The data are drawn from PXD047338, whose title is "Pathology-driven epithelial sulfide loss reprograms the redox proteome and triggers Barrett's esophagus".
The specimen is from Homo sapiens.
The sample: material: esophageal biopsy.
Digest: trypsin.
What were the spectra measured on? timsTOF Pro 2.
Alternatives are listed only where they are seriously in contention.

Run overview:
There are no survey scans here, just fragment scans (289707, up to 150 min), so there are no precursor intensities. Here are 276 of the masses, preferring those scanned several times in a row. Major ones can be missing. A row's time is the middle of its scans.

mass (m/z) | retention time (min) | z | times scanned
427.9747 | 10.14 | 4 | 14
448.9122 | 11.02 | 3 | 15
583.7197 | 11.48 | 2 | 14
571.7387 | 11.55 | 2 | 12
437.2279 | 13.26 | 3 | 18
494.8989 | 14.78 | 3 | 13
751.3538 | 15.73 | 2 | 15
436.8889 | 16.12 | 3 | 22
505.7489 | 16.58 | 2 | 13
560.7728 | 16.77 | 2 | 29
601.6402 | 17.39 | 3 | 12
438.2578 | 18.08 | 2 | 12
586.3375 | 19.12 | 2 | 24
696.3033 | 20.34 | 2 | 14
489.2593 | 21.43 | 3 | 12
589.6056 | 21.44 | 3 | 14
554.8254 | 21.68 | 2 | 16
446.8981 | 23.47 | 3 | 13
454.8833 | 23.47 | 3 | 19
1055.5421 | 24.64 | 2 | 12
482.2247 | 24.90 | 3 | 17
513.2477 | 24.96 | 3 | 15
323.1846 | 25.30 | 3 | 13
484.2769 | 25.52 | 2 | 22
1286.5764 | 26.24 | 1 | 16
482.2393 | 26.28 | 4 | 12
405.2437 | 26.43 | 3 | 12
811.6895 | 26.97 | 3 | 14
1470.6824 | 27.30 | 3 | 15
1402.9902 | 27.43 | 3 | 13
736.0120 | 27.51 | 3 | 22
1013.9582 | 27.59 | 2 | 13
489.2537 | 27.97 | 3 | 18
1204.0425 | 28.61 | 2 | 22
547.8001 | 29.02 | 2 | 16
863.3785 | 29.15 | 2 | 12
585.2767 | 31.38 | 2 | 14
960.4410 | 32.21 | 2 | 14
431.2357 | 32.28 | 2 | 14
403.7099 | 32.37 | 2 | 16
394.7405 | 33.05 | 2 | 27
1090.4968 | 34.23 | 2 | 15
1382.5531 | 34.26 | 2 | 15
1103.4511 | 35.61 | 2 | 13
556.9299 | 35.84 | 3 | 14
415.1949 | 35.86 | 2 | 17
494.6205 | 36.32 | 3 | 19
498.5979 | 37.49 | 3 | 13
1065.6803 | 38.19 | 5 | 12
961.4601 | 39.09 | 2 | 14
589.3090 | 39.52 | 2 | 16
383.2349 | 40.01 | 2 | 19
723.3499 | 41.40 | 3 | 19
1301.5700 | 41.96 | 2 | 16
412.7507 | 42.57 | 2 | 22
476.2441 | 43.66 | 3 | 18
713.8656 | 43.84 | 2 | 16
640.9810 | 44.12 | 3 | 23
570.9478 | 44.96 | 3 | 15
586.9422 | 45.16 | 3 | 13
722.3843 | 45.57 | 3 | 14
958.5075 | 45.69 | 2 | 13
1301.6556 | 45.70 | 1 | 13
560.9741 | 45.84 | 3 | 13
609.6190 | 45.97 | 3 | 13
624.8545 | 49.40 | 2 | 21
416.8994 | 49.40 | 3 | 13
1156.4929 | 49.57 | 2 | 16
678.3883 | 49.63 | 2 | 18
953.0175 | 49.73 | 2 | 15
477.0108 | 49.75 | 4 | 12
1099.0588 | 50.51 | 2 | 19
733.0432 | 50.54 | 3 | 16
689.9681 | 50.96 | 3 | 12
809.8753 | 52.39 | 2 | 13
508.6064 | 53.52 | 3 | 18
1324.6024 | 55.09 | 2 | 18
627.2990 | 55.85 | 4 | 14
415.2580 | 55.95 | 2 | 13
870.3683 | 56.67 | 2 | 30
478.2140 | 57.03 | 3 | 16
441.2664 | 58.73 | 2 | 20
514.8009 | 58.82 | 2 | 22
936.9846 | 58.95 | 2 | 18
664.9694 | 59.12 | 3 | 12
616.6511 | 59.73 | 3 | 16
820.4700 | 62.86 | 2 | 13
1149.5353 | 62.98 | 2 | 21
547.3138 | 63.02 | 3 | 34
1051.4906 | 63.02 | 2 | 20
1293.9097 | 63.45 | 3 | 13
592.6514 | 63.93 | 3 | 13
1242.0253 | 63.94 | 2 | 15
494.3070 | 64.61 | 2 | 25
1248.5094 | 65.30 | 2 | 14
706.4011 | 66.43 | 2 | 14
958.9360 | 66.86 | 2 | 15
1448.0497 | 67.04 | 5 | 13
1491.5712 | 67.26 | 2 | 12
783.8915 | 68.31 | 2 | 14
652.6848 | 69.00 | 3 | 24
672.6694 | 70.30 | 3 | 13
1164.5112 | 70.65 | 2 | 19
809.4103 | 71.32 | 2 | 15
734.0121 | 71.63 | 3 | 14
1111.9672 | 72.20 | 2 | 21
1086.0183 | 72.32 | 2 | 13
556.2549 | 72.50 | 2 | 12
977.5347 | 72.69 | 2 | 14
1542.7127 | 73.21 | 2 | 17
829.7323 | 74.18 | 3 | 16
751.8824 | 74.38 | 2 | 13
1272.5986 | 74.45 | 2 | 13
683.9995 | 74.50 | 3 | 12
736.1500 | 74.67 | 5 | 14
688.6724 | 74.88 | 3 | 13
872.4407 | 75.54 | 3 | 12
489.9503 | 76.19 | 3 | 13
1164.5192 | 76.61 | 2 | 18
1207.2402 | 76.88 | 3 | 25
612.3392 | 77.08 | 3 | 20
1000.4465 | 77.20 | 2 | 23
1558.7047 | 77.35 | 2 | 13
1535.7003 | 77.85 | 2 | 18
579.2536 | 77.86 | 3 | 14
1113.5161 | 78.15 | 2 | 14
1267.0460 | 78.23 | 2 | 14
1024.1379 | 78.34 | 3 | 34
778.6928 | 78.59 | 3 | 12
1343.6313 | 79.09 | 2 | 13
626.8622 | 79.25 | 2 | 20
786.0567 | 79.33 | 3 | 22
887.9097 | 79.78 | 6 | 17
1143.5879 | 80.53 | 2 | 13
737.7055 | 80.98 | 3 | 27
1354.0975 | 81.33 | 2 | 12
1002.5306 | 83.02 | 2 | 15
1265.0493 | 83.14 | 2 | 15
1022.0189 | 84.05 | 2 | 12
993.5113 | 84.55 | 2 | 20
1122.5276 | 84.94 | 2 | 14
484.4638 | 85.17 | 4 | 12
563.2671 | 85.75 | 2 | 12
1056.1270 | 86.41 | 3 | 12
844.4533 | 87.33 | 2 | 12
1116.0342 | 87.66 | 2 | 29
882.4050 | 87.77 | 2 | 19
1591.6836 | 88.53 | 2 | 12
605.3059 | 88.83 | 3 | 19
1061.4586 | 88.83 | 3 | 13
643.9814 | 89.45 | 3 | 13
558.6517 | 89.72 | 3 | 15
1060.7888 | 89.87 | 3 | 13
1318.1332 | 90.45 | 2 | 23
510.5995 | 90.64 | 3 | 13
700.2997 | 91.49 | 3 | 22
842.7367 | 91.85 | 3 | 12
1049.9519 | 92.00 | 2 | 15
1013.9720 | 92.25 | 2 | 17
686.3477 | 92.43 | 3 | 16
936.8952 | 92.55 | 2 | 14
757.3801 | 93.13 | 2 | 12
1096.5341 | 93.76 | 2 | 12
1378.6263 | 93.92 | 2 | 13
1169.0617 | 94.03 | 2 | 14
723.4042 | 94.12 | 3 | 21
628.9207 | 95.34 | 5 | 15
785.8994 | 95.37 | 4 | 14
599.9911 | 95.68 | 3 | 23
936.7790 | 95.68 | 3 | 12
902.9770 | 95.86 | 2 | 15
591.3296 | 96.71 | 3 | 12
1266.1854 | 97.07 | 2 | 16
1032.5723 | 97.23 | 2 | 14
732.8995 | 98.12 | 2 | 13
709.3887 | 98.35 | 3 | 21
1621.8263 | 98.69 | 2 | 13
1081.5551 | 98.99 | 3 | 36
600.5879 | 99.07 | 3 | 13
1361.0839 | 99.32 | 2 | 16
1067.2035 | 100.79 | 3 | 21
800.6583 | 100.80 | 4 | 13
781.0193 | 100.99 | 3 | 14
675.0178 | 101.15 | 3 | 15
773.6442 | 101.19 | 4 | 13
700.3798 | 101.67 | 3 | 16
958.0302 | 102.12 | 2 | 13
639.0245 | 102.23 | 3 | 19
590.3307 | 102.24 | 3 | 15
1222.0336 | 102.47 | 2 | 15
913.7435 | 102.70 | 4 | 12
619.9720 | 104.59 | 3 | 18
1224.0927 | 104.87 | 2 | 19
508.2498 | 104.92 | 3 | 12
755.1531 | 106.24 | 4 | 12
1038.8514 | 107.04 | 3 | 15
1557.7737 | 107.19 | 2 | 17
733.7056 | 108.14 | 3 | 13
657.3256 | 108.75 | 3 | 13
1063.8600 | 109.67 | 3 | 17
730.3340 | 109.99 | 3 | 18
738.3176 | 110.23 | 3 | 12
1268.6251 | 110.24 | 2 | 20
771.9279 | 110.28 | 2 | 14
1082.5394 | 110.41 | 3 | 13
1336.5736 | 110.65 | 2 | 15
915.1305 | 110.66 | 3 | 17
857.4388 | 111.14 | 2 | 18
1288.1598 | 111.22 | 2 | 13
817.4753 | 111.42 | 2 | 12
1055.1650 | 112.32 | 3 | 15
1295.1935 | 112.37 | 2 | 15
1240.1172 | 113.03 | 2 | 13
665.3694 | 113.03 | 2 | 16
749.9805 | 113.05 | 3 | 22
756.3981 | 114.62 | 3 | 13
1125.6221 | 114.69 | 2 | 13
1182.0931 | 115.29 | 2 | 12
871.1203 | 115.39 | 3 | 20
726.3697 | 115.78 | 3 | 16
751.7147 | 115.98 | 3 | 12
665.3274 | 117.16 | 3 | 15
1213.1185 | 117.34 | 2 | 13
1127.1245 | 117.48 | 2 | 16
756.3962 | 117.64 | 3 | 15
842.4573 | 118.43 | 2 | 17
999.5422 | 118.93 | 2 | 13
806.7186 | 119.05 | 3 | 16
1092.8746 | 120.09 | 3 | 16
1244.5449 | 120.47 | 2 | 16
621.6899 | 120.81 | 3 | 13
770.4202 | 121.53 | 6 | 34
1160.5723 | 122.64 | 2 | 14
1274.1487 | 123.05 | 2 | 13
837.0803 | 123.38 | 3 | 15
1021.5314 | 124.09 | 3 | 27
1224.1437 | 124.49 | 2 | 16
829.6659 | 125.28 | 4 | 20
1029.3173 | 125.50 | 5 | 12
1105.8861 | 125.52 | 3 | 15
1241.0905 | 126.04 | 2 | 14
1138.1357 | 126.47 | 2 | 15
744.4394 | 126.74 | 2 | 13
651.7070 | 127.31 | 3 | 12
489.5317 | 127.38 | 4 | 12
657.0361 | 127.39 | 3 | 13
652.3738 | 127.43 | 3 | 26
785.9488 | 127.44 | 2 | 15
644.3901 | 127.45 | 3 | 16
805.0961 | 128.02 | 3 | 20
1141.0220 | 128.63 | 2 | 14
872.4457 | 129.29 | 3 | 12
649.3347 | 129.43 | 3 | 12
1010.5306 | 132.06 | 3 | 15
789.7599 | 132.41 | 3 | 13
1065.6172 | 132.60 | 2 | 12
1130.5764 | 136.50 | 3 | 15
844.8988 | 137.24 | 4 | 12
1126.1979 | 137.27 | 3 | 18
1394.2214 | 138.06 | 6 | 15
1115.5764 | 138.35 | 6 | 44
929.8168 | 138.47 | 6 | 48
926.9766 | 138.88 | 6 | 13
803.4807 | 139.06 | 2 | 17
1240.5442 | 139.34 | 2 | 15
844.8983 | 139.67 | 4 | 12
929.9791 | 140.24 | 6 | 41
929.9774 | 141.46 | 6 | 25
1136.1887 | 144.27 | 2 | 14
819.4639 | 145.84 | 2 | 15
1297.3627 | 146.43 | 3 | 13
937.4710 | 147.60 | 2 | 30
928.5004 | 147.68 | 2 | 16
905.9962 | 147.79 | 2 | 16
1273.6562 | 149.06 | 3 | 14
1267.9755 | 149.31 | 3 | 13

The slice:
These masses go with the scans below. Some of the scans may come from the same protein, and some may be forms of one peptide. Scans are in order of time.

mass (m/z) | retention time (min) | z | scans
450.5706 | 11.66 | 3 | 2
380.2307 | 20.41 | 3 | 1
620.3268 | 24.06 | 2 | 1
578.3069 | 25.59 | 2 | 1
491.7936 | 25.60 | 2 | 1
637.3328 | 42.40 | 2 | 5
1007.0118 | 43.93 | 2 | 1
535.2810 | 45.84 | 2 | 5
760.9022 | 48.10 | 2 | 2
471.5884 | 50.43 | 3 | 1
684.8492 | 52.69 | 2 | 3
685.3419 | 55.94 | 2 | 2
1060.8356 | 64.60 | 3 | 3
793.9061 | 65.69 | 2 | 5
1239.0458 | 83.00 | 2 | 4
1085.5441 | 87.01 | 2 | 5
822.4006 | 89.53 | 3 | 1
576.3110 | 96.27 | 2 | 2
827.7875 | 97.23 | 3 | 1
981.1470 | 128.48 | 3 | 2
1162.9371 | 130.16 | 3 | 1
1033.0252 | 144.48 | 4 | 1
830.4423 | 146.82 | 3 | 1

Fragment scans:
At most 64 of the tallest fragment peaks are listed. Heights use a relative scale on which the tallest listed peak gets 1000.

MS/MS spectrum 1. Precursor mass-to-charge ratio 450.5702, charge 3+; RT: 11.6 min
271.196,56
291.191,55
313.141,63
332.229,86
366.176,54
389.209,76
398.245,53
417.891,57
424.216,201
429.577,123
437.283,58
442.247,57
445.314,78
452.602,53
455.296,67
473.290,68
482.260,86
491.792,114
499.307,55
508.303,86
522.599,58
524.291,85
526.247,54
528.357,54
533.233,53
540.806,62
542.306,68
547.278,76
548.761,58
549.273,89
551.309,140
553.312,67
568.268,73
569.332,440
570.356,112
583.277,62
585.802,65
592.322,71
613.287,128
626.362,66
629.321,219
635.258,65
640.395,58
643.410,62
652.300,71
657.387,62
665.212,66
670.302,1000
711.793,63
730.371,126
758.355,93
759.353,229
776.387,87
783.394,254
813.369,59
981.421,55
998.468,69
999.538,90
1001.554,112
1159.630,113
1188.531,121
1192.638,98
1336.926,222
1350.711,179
First choice: LRETEEM[+15.9949]LGKK 0.90
Source protein: Charged multivesicular body protein 4c (CHMP4C, Q96CF2)
Fragment matches:
332.229 y3 +GKK
445.314 y4 +L
629.321 b5
758.355 b6 +E
730.371 a6

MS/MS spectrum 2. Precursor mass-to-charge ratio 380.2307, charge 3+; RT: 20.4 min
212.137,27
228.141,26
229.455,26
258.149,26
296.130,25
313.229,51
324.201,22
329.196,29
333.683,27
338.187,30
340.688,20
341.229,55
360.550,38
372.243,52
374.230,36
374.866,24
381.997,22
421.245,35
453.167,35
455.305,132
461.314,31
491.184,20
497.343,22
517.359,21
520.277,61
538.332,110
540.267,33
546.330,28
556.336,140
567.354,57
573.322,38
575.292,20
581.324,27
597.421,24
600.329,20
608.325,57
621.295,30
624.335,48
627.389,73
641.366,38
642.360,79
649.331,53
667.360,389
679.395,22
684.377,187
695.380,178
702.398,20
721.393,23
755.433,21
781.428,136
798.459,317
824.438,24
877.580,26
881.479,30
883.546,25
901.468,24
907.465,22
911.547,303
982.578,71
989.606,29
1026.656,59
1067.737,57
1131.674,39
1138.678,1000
First choice: ARLPQEIRR 0.90
Source protein: 1-phosphatidylinositol 4,5-bisphosphate phosphodiesterase beta-3 (PLCB3, Q01970)
Fragment matches:
798.459 y6
911.547 y7 +L
228.141 b2 +AR
341.229 b3 +L
695.380 b6 +PQE
684.377 y5-NH3
781.428 y6-NH3
324.201 b3-NH3
313.229 a3
374.230 p-H2O^3+
1138.678 p

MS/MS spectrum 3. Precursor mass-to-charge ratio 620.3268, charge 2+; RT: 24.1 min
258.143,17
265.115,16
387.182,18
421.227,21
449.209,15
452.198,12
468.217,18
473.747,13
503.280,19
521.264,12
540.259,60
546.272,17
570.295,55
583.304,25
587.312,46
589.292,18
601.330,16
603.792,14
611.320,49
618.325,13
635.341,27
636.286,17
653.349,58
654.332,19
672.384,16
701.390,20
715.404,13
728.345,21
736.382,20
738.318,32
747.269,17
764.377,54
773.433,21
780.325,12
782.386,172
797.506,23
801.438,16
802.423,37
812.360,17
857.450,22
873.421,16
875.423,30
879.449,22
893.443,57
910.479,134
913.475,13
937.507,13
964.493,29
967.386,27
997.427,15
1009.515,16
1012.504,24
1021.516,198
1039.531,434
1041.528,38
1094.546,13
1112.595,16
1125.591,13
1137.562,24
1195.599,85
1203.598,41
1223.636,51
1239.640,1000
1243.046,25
First choice: TVEKELTYEK 0.99
Source protein: Serpin B6 (SERPINB6, P35237)
Fragment matches:
540.259 y4
653.349 y5 +L
782.386 y6 +E
910.479 y7 +K
1039.531 y8 +E
587.312 b5
801.438 b7 +LT
964.493 b8 +Y
258.143 y2-H2O
635.341 y5-H2O
764.377 y6-H2O
1021.516 y8-H2O
473.747 b8-H2O^2+
773.433 a7
611.320 p-H2O^2+
1239.640 p

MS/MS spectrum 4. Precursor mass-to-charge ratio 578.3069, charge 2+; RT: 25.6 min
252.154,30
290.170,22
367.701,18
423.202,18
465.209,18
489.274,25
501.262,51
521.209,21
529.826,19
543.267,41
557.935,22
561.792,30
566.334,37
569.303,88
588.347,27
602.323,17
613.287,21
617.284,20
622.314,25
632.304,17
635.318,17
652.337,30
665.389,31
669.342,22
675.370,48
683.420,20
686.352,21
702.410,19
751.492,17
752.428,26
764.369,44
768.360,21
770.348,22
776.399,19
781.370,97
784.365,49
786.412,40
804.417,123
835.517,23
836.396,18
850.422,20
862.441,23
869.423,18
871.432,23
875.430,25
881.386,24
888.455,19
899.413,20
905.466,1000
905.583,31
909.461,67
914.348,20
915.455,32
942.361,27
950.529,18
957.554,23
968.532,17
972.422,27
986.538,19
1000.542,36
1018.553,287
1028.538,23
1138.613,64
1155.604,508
First choice: HITESVNSIR 0.99
Source protein: 1-phosphatidylinositol 4,5-bisphosphate phosphodiesterase beta-3 (PLCB3, Q01970)
Fragment matches:
489.274 y4
588.347 y5 +V
675.370 y6 +S
804.417 y7 +E
905.466 y8 +T
1018.553 y9 +I
781.370 b7
786.412 y7-H2O
888.455 y8-NH3
1000.542 y9-H2O
501.262 y9-NH3^2+
764.369 b7-NH3
850.422 b8-H2O
569.303 p-H2O^2+
1155.604 p

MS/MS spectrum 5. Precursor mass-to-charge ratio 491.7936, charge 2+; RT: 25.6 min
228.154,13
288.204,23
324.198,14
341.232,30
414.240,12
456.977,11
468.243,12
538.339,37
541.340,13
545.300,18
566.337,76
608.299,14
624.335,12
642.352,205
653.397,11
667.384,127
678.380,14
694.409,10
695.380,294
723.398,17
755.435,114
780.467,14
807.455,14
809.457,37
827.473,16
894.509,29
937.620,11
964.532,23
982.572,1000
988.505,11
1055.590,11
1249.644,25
Compared with scan 2, this peptide measures about 156.10 Da lighter. Recurring here: that scan's b6. Shifted by that mass: that scan's y6 to 642.352 (y5 here), y7 to 755.435 (y6 here).
First choice: ARLPQEIR 0.99
Source protein: 1-phosphatidylinositol 4,5-bisphosphate phosphodiesterase beta-3 (PLCB3, Q01970)
Fragment matches:
288.204 y2 +IR
545.300 y4 +QE
642.352 y5 +P
755.435 y6 +L
566.337 b5
695.380 b6 +E
894.509 y7-NH3
324.198 b3-NH3
538.339 a5
667.384 a6
982.572 p
468.243 LPQE internal

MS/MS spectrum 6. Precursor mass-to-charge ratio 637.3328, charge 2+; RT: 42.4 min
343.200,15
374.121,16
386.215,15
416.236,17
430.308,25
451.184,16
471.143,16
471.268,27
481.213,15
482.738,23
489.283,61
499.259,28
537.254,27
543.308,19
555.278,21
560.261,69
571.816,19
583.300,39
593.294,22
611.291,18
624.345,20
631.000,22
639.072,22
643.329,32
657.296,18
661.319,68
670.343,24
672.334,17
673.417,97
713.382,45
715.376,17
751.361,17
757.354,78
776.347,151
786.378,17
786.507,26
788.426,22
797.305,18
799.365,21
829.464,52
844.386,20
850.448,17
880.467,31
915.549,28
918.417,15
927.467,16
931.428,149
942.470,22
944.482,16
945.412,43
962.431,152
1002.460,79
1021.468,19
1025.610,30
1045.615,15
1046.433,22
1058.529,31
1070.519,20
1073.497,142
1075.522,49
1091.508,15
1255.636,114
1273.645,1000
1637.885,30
First choice: unidentified

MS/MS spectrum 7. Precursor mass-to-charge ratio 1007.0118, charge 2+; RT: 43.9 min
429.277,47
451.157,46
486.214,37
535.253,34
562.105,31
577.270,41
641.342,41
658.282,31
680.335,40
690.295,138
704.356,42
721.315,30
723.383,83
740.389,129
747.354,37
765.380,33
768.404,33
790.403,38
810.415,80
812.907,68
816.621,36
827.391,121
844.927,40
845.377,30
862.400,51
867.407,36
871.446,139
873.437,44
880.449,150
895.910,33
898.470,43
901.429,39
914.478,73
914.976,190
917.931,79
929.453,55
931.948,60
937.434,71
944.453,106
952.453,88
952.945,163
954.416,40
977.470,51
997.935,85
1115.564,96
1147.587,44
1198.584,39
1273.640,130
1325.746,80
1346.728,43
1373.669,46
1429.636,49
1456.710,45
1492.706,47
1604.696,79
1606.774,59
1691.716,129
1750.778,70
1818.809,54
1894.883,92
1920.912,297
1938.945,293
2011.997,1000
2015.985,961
First choice: GQPVSTAVSAPNTVSSTPGQK 0.55; none of these 0.45
Source protein: Nucleosome-remodeling factor subunit BPTF (BPTF, Q12830), if the peptide is right
Fragment matches:
704.356 y7
1115.564 y11
1273.640 y13 +SA
914.478 y19^2+
740.389 b8
898.470 b10 +SA
1938.945 y20-NH3
810.415 b9-NH3
880.449 b10-H2O

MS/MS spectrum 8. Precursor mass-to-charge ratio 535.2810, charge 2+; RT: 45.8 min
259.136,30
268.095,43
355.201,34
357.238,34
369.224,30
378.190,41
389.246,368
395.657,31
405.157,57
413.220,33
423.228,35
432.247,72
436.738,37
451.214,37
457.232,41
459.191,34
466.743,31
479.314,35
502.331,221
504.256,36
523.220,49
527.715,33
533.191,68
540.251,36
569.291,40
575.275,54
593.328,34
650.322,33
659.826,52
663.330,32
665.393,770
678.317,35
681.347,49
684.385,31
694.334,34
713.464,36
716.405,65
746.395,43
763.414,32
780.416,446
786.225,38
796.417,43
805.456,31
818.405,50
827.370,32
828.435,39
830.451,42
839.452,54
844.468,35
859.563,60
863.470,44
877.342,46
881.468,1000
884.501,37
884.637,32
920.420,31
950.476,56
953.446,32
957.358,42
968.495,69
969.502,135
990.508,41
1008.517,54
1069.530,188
First choice: TSTDYLLTR 0.99
Source protein: Protein mab-21-like 4 (MAB21L4, Q08AI8)
Fragment matches:
389.246 y3 +LTR
502.331 y4 +L
665.393 y5 +Y
780.416 y6 +D
881.468 y7 +T
968.495 y8 +S
405.157 b4
259.136 y2-NH3
950.476 y8-H2O

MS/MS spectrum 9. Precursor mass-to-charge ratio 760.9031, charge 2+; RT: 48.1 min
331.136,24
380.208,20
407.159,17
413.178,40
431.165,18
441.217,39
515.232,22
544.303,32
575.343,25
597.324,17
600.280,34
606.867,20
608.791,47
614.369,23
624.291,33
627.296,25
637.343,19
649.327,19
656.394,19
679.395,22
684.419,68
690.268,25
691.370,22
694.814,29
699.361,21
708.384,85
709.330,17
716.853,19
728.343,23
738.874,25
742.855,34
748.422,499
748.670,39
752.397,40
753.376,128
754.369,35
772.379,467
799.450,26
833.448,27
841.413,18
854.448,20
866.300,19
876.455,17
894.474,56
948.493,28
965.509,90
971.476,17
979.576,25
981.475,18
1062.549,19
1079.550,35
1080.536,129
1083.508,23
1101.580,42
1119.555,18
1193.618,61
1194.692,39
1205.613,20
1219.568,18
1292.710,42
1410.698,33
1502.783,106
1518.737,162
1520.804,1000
First choice: EVVLDANTTQFKR 0.90
Source protein: 1-phosphatidylinositol 4,5-bisphosphate phosphodiesterase beta-3 (PLCB3, Q01970)
Fragment matches:
894.474 y7
965.509 y8 +A
1080.536 y9 +D
1193.618 y10 +L
876.455 y7-H2O
948.493 y8-NH3
752.397 p-NH3^2+
1520.804 p

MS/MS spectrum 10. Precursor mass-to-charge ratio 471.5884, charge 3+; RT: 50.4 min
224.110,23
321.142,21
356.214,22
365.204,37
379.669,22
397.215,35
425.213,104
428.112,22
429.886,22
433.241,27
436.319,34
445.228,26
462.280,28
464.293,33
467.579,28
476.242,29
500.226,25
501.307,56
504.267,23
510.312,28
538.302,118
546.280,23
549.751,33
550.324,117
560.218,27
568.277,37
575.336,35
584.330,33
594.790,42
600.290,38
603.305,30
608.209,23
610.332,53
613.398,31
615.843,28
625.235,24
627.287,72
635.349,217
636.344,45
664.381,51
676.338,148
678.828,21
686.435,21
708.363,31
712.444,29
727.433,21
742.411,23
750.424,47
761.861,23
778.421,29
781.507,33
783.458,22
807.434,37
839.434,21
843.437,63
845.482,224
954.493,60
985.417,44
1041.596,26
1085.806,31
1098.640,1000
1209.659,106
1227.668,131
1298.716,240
First choice: GGAEPRPLPLSYR 0.99
Source protein: sn-1-specific diacylglycerol lipase ABHD11 (ABHD11, Q8NFV4)
Fragment matches:
425.213 y3 +SYR
538.302 y4 +L
635.349 y5 +P
845.482 y7 +PL
501.307 y8^2+ +R
1098.640 y9 +P
1227.668 y10 +E
1298.716 y11 +A
568.277 b6
778.421 b8 +PL
1209.659 y10-H2O
750.424 a8
464.293 PRPL internal

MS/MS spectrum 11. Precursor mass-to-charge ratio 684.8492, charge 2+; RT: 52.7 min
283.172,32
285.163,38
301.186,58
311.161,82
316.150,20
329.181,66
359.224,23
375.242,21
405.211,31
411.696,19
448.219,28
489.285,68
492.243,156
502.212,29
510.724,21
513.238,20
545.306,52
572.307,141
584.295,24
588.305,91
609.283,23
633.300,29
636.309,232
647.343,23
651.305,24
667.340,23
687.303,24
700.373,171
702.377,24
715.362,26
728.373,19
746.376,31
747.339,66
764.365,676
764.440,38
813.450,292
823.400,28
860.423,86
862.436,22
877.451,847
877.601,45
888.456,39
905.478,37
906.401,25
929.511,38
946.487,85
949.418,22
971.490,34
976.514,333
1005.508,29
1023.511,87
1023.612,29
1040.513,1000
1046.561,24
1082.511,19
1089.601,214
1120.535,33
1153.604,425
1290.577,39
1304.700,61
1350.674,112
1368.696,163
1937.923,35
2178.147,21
First choice: NTLYLQM[+15.9949]NSLR 0.99
Source protein: Immunoglobulin heavy variable 3-74 (IGHV3-74, A0A0B4J1X5) (or a close relative)
Fragment matches:
636.309 y5
764.365 y6 +Q
877.451 y7 +L
1040.513 y8 +Y
1153.604 y9 +L
329.181 b3 +NTL
492.243 b4 +Y
700.373 y6-CH4SO
747.339 y6-NH3
813.450 y7-CH4SO
860.423 y7-NH3
976.514 y8-CH4SO
1089.601 y9-CH4SO
588.305 b5-NH3
301.186 a3
1368.696 p
405.211 YLQ internal

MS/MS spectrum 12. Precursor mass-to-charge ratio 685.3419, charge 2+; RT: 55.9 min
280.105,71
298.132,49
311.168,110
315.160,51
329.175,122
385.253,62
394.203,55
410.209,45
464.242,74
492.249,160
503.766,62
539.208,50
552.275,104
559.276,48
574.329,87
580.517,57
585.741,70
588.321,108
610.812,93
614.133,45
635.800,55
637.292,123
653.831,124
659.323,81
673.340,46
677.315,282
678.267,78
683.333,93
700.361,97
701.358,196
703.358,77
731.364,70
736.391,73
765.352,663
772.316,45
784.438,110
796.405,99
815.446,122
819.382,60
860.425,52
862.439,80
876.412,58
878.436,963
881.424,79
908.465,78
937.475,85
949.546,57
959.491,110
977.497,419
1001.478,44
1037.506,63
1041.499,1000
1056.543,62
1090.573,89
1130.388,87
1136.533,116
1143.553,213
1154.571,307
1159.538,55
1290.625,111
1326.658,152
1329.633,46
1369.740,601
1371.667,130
Compared with scan 11, this peptide measures about 0.99 Da heavier. The peaks in common include that scan's b4. Shifted by that mass: that scan's y5 to 637.292, y6 to 765.352, y7 to 878.436, y8 to 1041.499, y9 to 1154.571.
First choice: NTLYLQM[+15.9949]N[+0.9840]SLR 0.90
Source protein: Immunoglobulin heavy variable 3-74 (IGHV3-74, A0A0B4J1X5) (or a close relative)
Fragment matches:
637.292 y5
765.352 y6 +Q
878.436 y7 +L
1041.499 y8 +Y
1154.571 y9 +L
492.249 b4
701.358 y6-CH4SO
860.425 y7-H2O
977.497 y8-CH4SO
311.168 b3-H2O

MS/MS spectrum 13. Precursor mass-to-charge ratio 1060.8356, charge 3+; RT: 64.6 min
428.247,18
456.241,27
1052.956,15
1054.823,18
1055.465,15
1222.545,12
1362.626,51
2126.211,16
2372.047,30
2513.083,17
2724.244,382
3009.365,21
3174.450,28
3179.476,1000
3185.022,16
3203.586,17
First choice: VADGLPLAASM[+15.9949]QEDEQSGRDLQQYQSQAK picked at isotope +1 0.60; none of these 0.40
Source protein: Vesicle-trafficking protein SEC22b (SEC22B, O75396), if the peptide is right
Fragment matches:
2372.047 y20
2724.244 y24
1362.626 y24^2+
3009.365 y27 +DGL
456.241 b5
428.247 a5
1054.823 p-NH3^3+
3179.476 p

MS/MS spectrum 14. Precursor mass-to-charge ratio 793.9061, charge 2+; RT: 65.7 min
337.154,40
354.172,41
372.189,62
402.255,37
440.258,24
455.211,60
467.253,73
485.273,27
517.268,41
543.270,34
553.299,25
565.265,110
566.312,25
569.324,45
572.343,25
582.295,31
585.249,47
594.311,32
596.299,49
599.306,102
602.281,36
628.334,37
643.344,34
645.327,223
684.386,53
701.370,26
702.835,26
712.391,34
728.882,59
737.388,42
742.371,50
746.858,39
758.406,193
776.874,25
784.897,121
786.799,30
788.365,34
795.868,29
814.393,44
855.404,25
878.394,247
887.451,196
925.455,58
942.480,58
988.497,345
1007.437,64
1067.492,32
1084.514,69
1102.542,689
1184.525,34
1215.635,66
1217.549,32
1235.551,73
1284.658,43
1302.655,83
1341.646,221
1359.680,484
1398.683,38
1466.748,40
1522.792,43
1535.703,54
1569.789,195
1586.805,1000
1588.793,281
First choice: NLGSINTELQDVQR 0.99
Source protein: Vesicle-trafficking protein SEC22b (SEC22B, O75396)
Fragment matches:
517.268 y4
645.327 y5 +Q
758.406 y6 +L
887.451 y7 +E
988.497 y8 +T
1102.542 y9 +N
1215.635 y10 +I
1302.655 y11 +S
1359.680 y12 +G
372.189 b4
485.273 b5 +I
599.306 b6 +N
942.480 b9 +TEL
1084.514 y9-H2O
543.270 y9-NH3^2+
1341.646 y12-H2O
354.172 b4-H2O
467.253 b5-H2O
925.455 b9-NH3
784.897 p-H2O^2+
1586.805 p

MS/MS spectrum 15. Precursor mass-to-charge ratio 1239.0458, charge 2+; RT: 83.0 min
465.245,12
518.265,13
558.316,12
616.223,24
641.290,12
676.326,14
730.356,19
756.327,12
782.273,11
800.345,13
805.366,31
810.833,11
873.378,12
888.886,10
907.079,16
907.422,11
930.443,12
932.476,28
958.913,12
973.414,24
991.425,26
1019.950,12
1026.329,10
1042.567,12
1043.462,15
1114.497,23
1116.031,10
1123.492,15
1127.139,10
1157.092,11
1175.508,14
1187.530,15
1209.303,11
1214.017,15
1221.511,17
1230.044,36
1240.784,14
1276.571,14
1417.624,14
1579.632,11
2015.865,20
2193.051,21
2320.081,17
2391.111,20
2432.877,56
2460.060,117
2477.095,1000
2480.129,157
First choice: SFVEVNEEGTEAAAATAAIM[+15.9949]MM[+31.9898]R 0.15; SFVEVNEEGTEAAAATAAIM[+15.9949]M[+31.9898]MR 0.15; SFVEVNEEGTEAAAATAAIMM[+31.9898]M[+15.9949]R 0.10; none of these 0.60
Source protein: Serpin B6 (SERPINB6, P35237), if the peptide is right
Fragment matches under the best match:
616.223 y4
800.345 y6 +AI
1043.462 y9 +ATA
1114.497 y10 +A
676.326 b6
805.366 b7 +E
991.425 b9 +EG
1221.511 b11 +TE
973.414 b9-H2O
1230.044 p-H2O^2+
2477.095 p

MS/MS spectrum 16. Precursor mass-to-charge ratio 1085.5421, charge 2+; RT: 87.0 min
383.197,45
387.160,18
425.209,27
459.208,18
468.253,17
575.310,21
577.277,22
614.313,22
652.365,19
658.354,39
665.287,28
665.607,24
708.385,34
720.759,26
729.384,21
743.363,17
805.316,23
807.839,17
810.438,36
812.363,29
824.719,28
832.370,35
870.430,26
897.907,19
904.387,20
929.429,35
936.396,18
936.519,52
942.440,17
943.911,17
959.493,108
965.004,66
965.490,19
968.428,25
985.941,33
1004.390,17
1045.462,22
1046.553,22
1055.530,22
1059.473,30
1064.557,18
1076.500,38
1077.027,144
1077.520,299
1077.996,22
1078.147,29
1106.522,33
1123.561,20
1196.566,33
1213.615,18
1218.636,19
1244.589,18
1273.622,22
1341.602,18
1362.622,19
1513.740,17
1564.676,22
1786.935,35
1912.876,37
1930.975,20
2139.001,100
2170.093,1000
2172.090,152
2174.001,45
First choice: LGAPALEGVQQM[+15.9949]PGFPEGSLR 0.90
Source protein: Protein mab-21-like 4 (MAB21L4, Q08AI8)
Fragment matches:
658.354 y6
959.493 y9 +PGF
1106.522 y10 +M[+15.9949]
1362.622 y12 +QQ
652.365 b7
936.519 b10 +GVQ
1064.557 b11 +Q
1046.553 b11-H2O
1077.027 p-NH3^2+
2170.093 p
1077.520 p-NH3^2+ iso1

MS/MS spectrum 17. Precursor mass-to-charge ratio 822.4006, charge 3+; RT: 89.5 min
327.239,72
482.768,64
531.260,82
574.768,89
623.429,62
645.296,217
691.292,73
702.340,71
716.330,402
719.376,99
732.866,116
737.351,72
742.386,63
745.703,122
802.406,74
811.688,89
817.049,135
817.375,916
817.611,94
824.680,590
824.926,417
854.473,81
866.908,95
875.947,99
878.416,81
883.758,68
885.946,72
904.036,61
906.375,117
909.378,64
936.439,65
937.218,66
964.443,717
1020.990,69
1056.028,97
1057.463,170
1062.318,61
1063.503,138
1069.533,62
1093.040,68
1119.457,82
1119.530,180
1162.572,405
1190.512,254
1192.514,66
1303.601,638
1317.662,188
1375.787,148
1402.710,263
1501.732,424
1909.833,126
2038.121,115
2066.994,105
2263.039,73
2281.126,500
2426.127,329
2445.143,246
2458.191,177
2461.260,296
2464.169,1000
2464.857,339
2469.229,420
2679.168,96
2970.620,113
First choice: ALGISPFHEHAE[+14.0157]VVFTANDSGPR 0.20; ALGISPFHE[+14.0157]HAEVVFTANDSGPR 0.15; none of these 0.65
Source protein: Transthyretin (TTR, P02766), if the peptide is right
Fragment matches under the best match:
531.260 y5
645.296 y6 +N
716.330 y7 +A
817.375 y8 +T
964.443 y9 +F
1063.503 y10 +V
1162.572 y11 +V
2281.126 y21
1402.710 b13
824.926 b15^2+ +VF
742.386 b14-H2O^2+

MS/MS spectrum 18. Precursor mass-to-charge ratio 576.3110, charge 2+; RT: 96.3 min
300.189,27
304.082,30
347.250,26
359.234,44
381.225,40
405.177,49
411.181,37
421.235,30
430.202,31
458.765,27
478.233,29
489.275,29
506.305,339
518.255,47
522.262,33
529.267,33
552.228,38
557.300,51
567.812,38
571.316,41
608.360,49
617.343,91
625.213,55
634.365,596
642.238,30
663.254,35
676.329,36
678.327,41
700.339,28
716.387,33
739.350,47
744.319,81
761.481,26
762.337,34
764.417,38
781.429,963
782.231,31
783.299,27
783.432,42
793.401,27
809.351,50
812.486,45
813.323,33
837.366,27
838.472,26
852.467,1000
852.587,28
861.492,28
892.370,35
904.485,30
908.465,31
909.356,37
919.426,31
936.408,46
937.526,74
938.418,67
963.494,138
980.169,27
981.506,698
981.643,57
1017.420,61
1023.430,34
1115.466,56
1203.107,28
First choice: GLEAFQFALR 0.99
Source protein: Protein mab-21-like 4 (MAB21L4, Q08AI8)
Fragment matches:
359.234 y3 +ALR
506.305 y4 +F
634.365 y5 +Q
781.429 y6 +F
852.467 y7 +A
981.506 y8 +E
518.255 b5
489.275 y4-NH3
617.343 y5-NH3
764.417 y6-NH3
963.494 y8-H2O

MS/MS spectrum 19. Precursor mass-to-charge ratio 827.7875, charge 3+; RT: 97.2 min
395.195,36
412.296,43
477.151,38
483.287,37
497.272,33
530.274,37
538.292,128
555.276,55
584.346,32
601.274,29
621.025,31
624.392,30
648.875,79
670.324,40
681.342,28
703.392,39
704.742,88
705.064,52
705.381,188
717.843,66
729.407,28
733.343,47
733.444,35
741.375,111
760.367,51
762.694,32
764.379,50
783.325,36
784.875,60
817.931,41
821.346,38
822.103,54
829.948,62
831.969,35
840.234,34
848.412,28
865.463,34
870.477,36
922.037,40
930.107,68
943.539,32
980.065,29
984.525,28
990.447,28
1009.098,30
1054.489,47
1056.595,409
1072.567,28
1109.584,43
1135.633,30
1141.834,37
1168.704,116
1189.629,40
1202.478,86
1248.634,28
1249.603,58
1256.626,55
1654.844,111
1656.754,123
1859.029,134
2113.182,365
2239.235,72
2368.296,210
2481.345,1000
First choice: [+42.0106]-AGAQPGVHALQLEPPTVVETLRR 0.90
Source protein: 1-phosphatidylinositol 4,5-bisphosphate phosphodiesterase beta-3 (PLCB3, Q01970)
Fragment matches:
584.346 y10^2+
648.875 y11^2+ +E
1859.029 y16
1056.595 y19^2+ +PGV
2368.296 y22 +GAQ
760.367 b8
1072.567 b11 +ALQ
822.103 p-NH3^3+
2481.345 p

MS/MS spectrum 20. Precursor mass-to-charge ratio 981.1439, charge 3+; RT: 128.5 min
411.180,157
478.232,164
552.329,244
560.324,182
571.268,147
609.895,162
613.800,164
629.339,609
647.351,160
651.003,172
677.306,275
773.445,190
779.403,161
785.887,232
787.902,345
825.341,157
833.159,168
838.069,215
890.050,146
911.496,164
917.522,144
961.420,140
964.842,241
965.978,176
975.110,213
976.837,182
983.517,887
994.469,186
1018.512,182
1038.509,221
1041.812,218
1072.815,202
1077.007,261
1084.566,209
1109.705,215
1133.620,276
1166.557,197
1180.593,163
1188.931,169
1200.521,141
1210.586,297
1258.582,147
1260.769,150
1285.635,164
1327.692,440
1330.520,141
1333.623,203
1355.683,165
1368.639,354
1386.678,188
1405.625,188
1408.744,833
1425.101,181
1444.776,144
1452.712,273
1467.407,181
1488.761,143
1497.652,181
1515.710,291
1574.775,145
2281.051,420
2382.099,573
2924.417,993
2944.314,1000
First choice: LM[+15.9949]TVVSGPDPVNTVFLNFM[+15.9949]AVQDDTAK 0.90
Source protein: 1-phosphatidylinositol 4,5-bisphosphate phosphodiesterase beta-3 (PLCB3, Q01970)
Fragment matches:
677.306 y6
994.469 y9 +M[+15.9949]AV
571.268 y10^2+ +F
1368.639 y12 +LN
1515.710 y13 +F
2382.099 y22
647.351 b6
629.339 b6-H2O

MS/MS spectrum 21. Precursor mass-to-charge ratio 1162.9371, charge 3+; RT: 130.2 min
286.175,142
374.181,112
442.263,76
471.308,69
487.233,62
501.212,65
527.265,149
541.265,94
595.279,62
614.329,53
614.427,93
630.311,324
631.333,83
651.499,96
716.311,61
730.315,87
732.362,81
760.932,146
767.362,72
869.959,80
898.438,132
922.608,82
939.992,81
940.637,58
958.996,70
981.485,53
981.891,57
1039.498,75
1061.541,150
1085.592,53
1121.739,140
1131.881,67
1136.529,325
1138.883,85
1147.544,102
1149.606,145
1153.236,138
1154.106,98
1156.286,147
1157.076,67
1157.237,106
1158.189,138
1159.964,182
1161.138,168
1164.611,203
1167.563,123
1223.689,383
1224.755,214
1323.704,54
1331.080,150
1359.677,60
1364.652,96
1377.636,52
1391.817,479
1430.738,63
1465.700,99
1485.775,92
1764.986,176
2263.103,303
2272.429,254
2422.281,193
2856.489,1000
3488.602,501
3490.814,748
First choice: ASNPFLPGGGPATGPSVTNPFQPAPPATLTLNQLR picked at isotope +1 0.25; ASNPFLPGGGPATGPSVTN[+0.9840]PFQPAPPATLTLNQLR 0.20; ASNPFLPGGGPATGPSVTNPFQ[+0.9840]PAPPATLTLNQLR 0.10; none of these 0.45
Source protein: Epsin-1 (EPN1, Q9Y6I3), if the peptide is right
Fragment matches under the best match:
1223.689 y11
1391.817 y13 +PA
2856.489 y29
898.438 b10
1167.563 b13 +PAT
2263.103 b24
767.362 b8-NH3
286.175 ATL internal
442.263 LTLN internal

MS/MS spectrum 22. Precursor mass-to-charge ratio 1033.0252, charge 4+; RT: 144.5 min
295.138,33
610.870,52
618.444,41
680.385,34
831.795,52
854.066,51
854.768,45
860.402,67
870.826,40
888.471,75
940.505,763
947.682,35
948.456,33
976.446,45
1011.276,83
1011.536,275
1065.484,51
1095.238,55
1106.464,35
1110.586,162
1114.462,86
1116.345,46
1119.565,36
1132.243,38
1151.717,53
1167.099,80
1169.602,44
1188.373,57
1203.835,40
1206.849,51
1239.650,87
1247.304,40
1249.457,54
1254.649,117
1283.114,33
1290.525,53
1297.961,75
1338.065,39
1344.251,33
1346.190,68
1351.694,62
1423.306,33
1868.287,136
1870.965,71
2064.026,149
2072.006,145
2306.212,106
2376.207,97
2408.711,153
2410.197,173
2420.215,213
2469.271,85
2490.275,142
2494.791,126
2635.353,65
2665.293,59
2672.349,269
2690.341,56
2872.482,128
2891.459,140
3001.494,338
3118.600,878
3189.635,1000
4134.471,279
First choice: RPPGPTTSPASTSLSSPGQRDDLIASILSEVAPTPLDELR 0.60; none of these 0.40
Source protein: 1-phosphatidylinositol 4,5-bisphosphate phosphodiesterase beta-3 (PLCB3, Q01970), if the peptide is right
Fragment matches:
940.505 y8
1011.536 y9 +A
1239.650 y11 +EV
1254.649 y23^2+
2490.275 b25
2690.341 b27 +SI
3118.600 b31
3189.635 b32 +A
2306.212 y21-NH3
2672.349 b27-H2O
2872.482 b29-H2O
3001.494 b30-H2O

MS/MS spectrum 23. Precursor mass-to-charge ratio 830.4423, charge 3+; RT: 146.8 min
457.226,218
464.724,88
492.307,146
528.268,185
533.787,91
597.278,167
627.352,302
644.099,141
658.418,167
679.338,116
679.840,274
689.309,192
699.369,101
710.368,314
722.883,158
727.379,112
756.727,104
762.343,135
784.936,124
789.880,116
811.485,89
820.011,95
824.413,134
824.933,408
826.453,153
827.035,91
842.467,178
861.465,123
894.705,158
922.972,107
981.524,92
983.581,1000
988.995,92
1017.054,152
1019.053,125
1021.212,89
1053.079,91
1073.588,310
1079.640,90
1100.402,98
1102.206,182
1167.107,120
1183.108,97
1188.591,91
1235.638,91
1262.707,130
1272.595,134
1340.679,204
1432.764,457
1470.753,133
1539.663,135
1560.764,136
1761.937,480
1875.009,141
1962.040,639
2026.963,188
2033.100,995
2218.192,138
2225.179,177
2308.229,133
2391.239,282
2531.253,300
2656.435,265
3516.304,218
First choice: DDLIASILSEVAPTPLDELRGHK 0.90
Source protein: 1-phosphatidylinositol 4,5-bisphosphate phosphodiesterase beta-3 (PLCB3, Q01970)
Fragment matches:
1262.707 y11
1432.764 y13 +VA
824.933 y15^2+ +SE
1761.937 y16 +L
1875.009 y17 +I
1962.040 y18 +S
981.524 y18^2+
2033.100 y19 +A
1017.054 y19^2+
1073.588 y20^2+ +I
457.226 b4
528.268 b5 +A
597.278 b6-H2O
710.368 b7-H2O

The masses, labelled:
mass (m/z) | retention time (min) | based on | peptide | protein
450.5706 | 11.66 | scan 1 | LRETEEM[+15.9949]LGKK | CHMP4C
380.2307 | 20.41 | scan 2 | ARLPQEIRR | PLCB3
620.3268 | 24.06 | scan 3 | TVEKELTYEK | SERPINB6
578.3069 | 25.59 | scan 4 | HITESVNSIR | PLCB3
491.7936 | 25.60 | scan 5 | ARLPQEIR | PLCB3
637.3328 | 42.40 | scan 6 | unknown | -
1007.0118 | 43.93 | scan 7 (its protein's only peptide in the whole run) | GQPVSTAVSAPNTVSSTPGQK (uncertain) | BPTF, if the peptide is right (rests on one peptide)
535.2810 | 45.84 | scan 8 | TSTDYLLTR | MAB21L4
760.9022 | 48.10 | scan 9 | EVVLDANTTQFKR | PLCB3
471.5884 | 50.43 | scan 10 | GGAEPRPLPLSYR | ABHD11
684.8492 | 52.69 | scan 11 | NTLYLQM[+15.9949]NSLR | IGHV3-74 (or a close relative)
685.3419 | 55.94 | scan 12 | NTLYLQM[+15.9949]N[+0.9840]SLR | IGHV3-74 (or a close relative)
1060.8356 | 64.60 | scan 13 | VADGLPLAASM[+15.9949]QEDEQSGRDLQQYQSQAK picked at isotope +1 (uncertain) | SEC22B, if the peptide is right
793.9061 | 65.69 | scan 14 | NLGSINTELQDVQR | SEC22B
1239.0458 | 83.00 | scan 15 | SFVEVNEEGTEAAAATAAIM[+15.9949]MM[+31.9898]R (only a guess) | SERPINB6, if the peptide is right
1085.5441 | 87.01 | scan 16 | LGAPALEGVQQM[+15.9949]PGFPEGSLR | MAB21L4
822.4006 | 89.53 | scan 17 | ALGISPFHEHAE[+14.0157]VVFTANDSGPR (only a guess) | TTR, if the peptide is right
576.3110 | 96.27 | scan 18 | GLEAFQFALR | MAB21L4
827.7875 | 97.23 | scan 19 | [+42.0106]-AGAQPGVHALQLEPPTVVETLRR | PLCB3
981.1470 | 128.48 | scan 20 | LM[+15.9949]TVVSGPDPVNTVFLNFM[+15.9949]AVQDDTAK | PLCB3
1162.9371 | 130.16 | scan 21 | ASNPFLPGGGPATGPSVTNPFQPAPPATLTLNQLR picked at isotope +1 (only a guess) | EPN1, if the peptide is right
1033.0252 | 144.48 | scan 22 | RPPGPTTSPASTSLSSPGQRDDLIASILSEVAPTPLDELR (uncertain) | PLCB3, if the peptide is right
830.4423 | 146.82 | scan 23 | DDLIASILSEVAPTPLDELRGHK | PLCB3

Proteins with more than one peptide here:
- Scans 2, 4, 5, 9, 19, 20 and 23: 7 peptides of 1-phosphatidylinositol 4,5-bisphosphate phosphodiesterase beta-3 (PLCB3, Q01970). These scans cover residues 2-24, 103-129, 939-961, 1070-1082, 1128-1137 and 1181-1189 of its 1234 residues. Scan 22 may belong here too.
- Scans 8, 16 and 18: 3 peptides of Protein mab-21-like 4 (MAB21L4, Q08AI8). These scans cover residues 64-73, 209-229 and 248-256 of its 447 residues.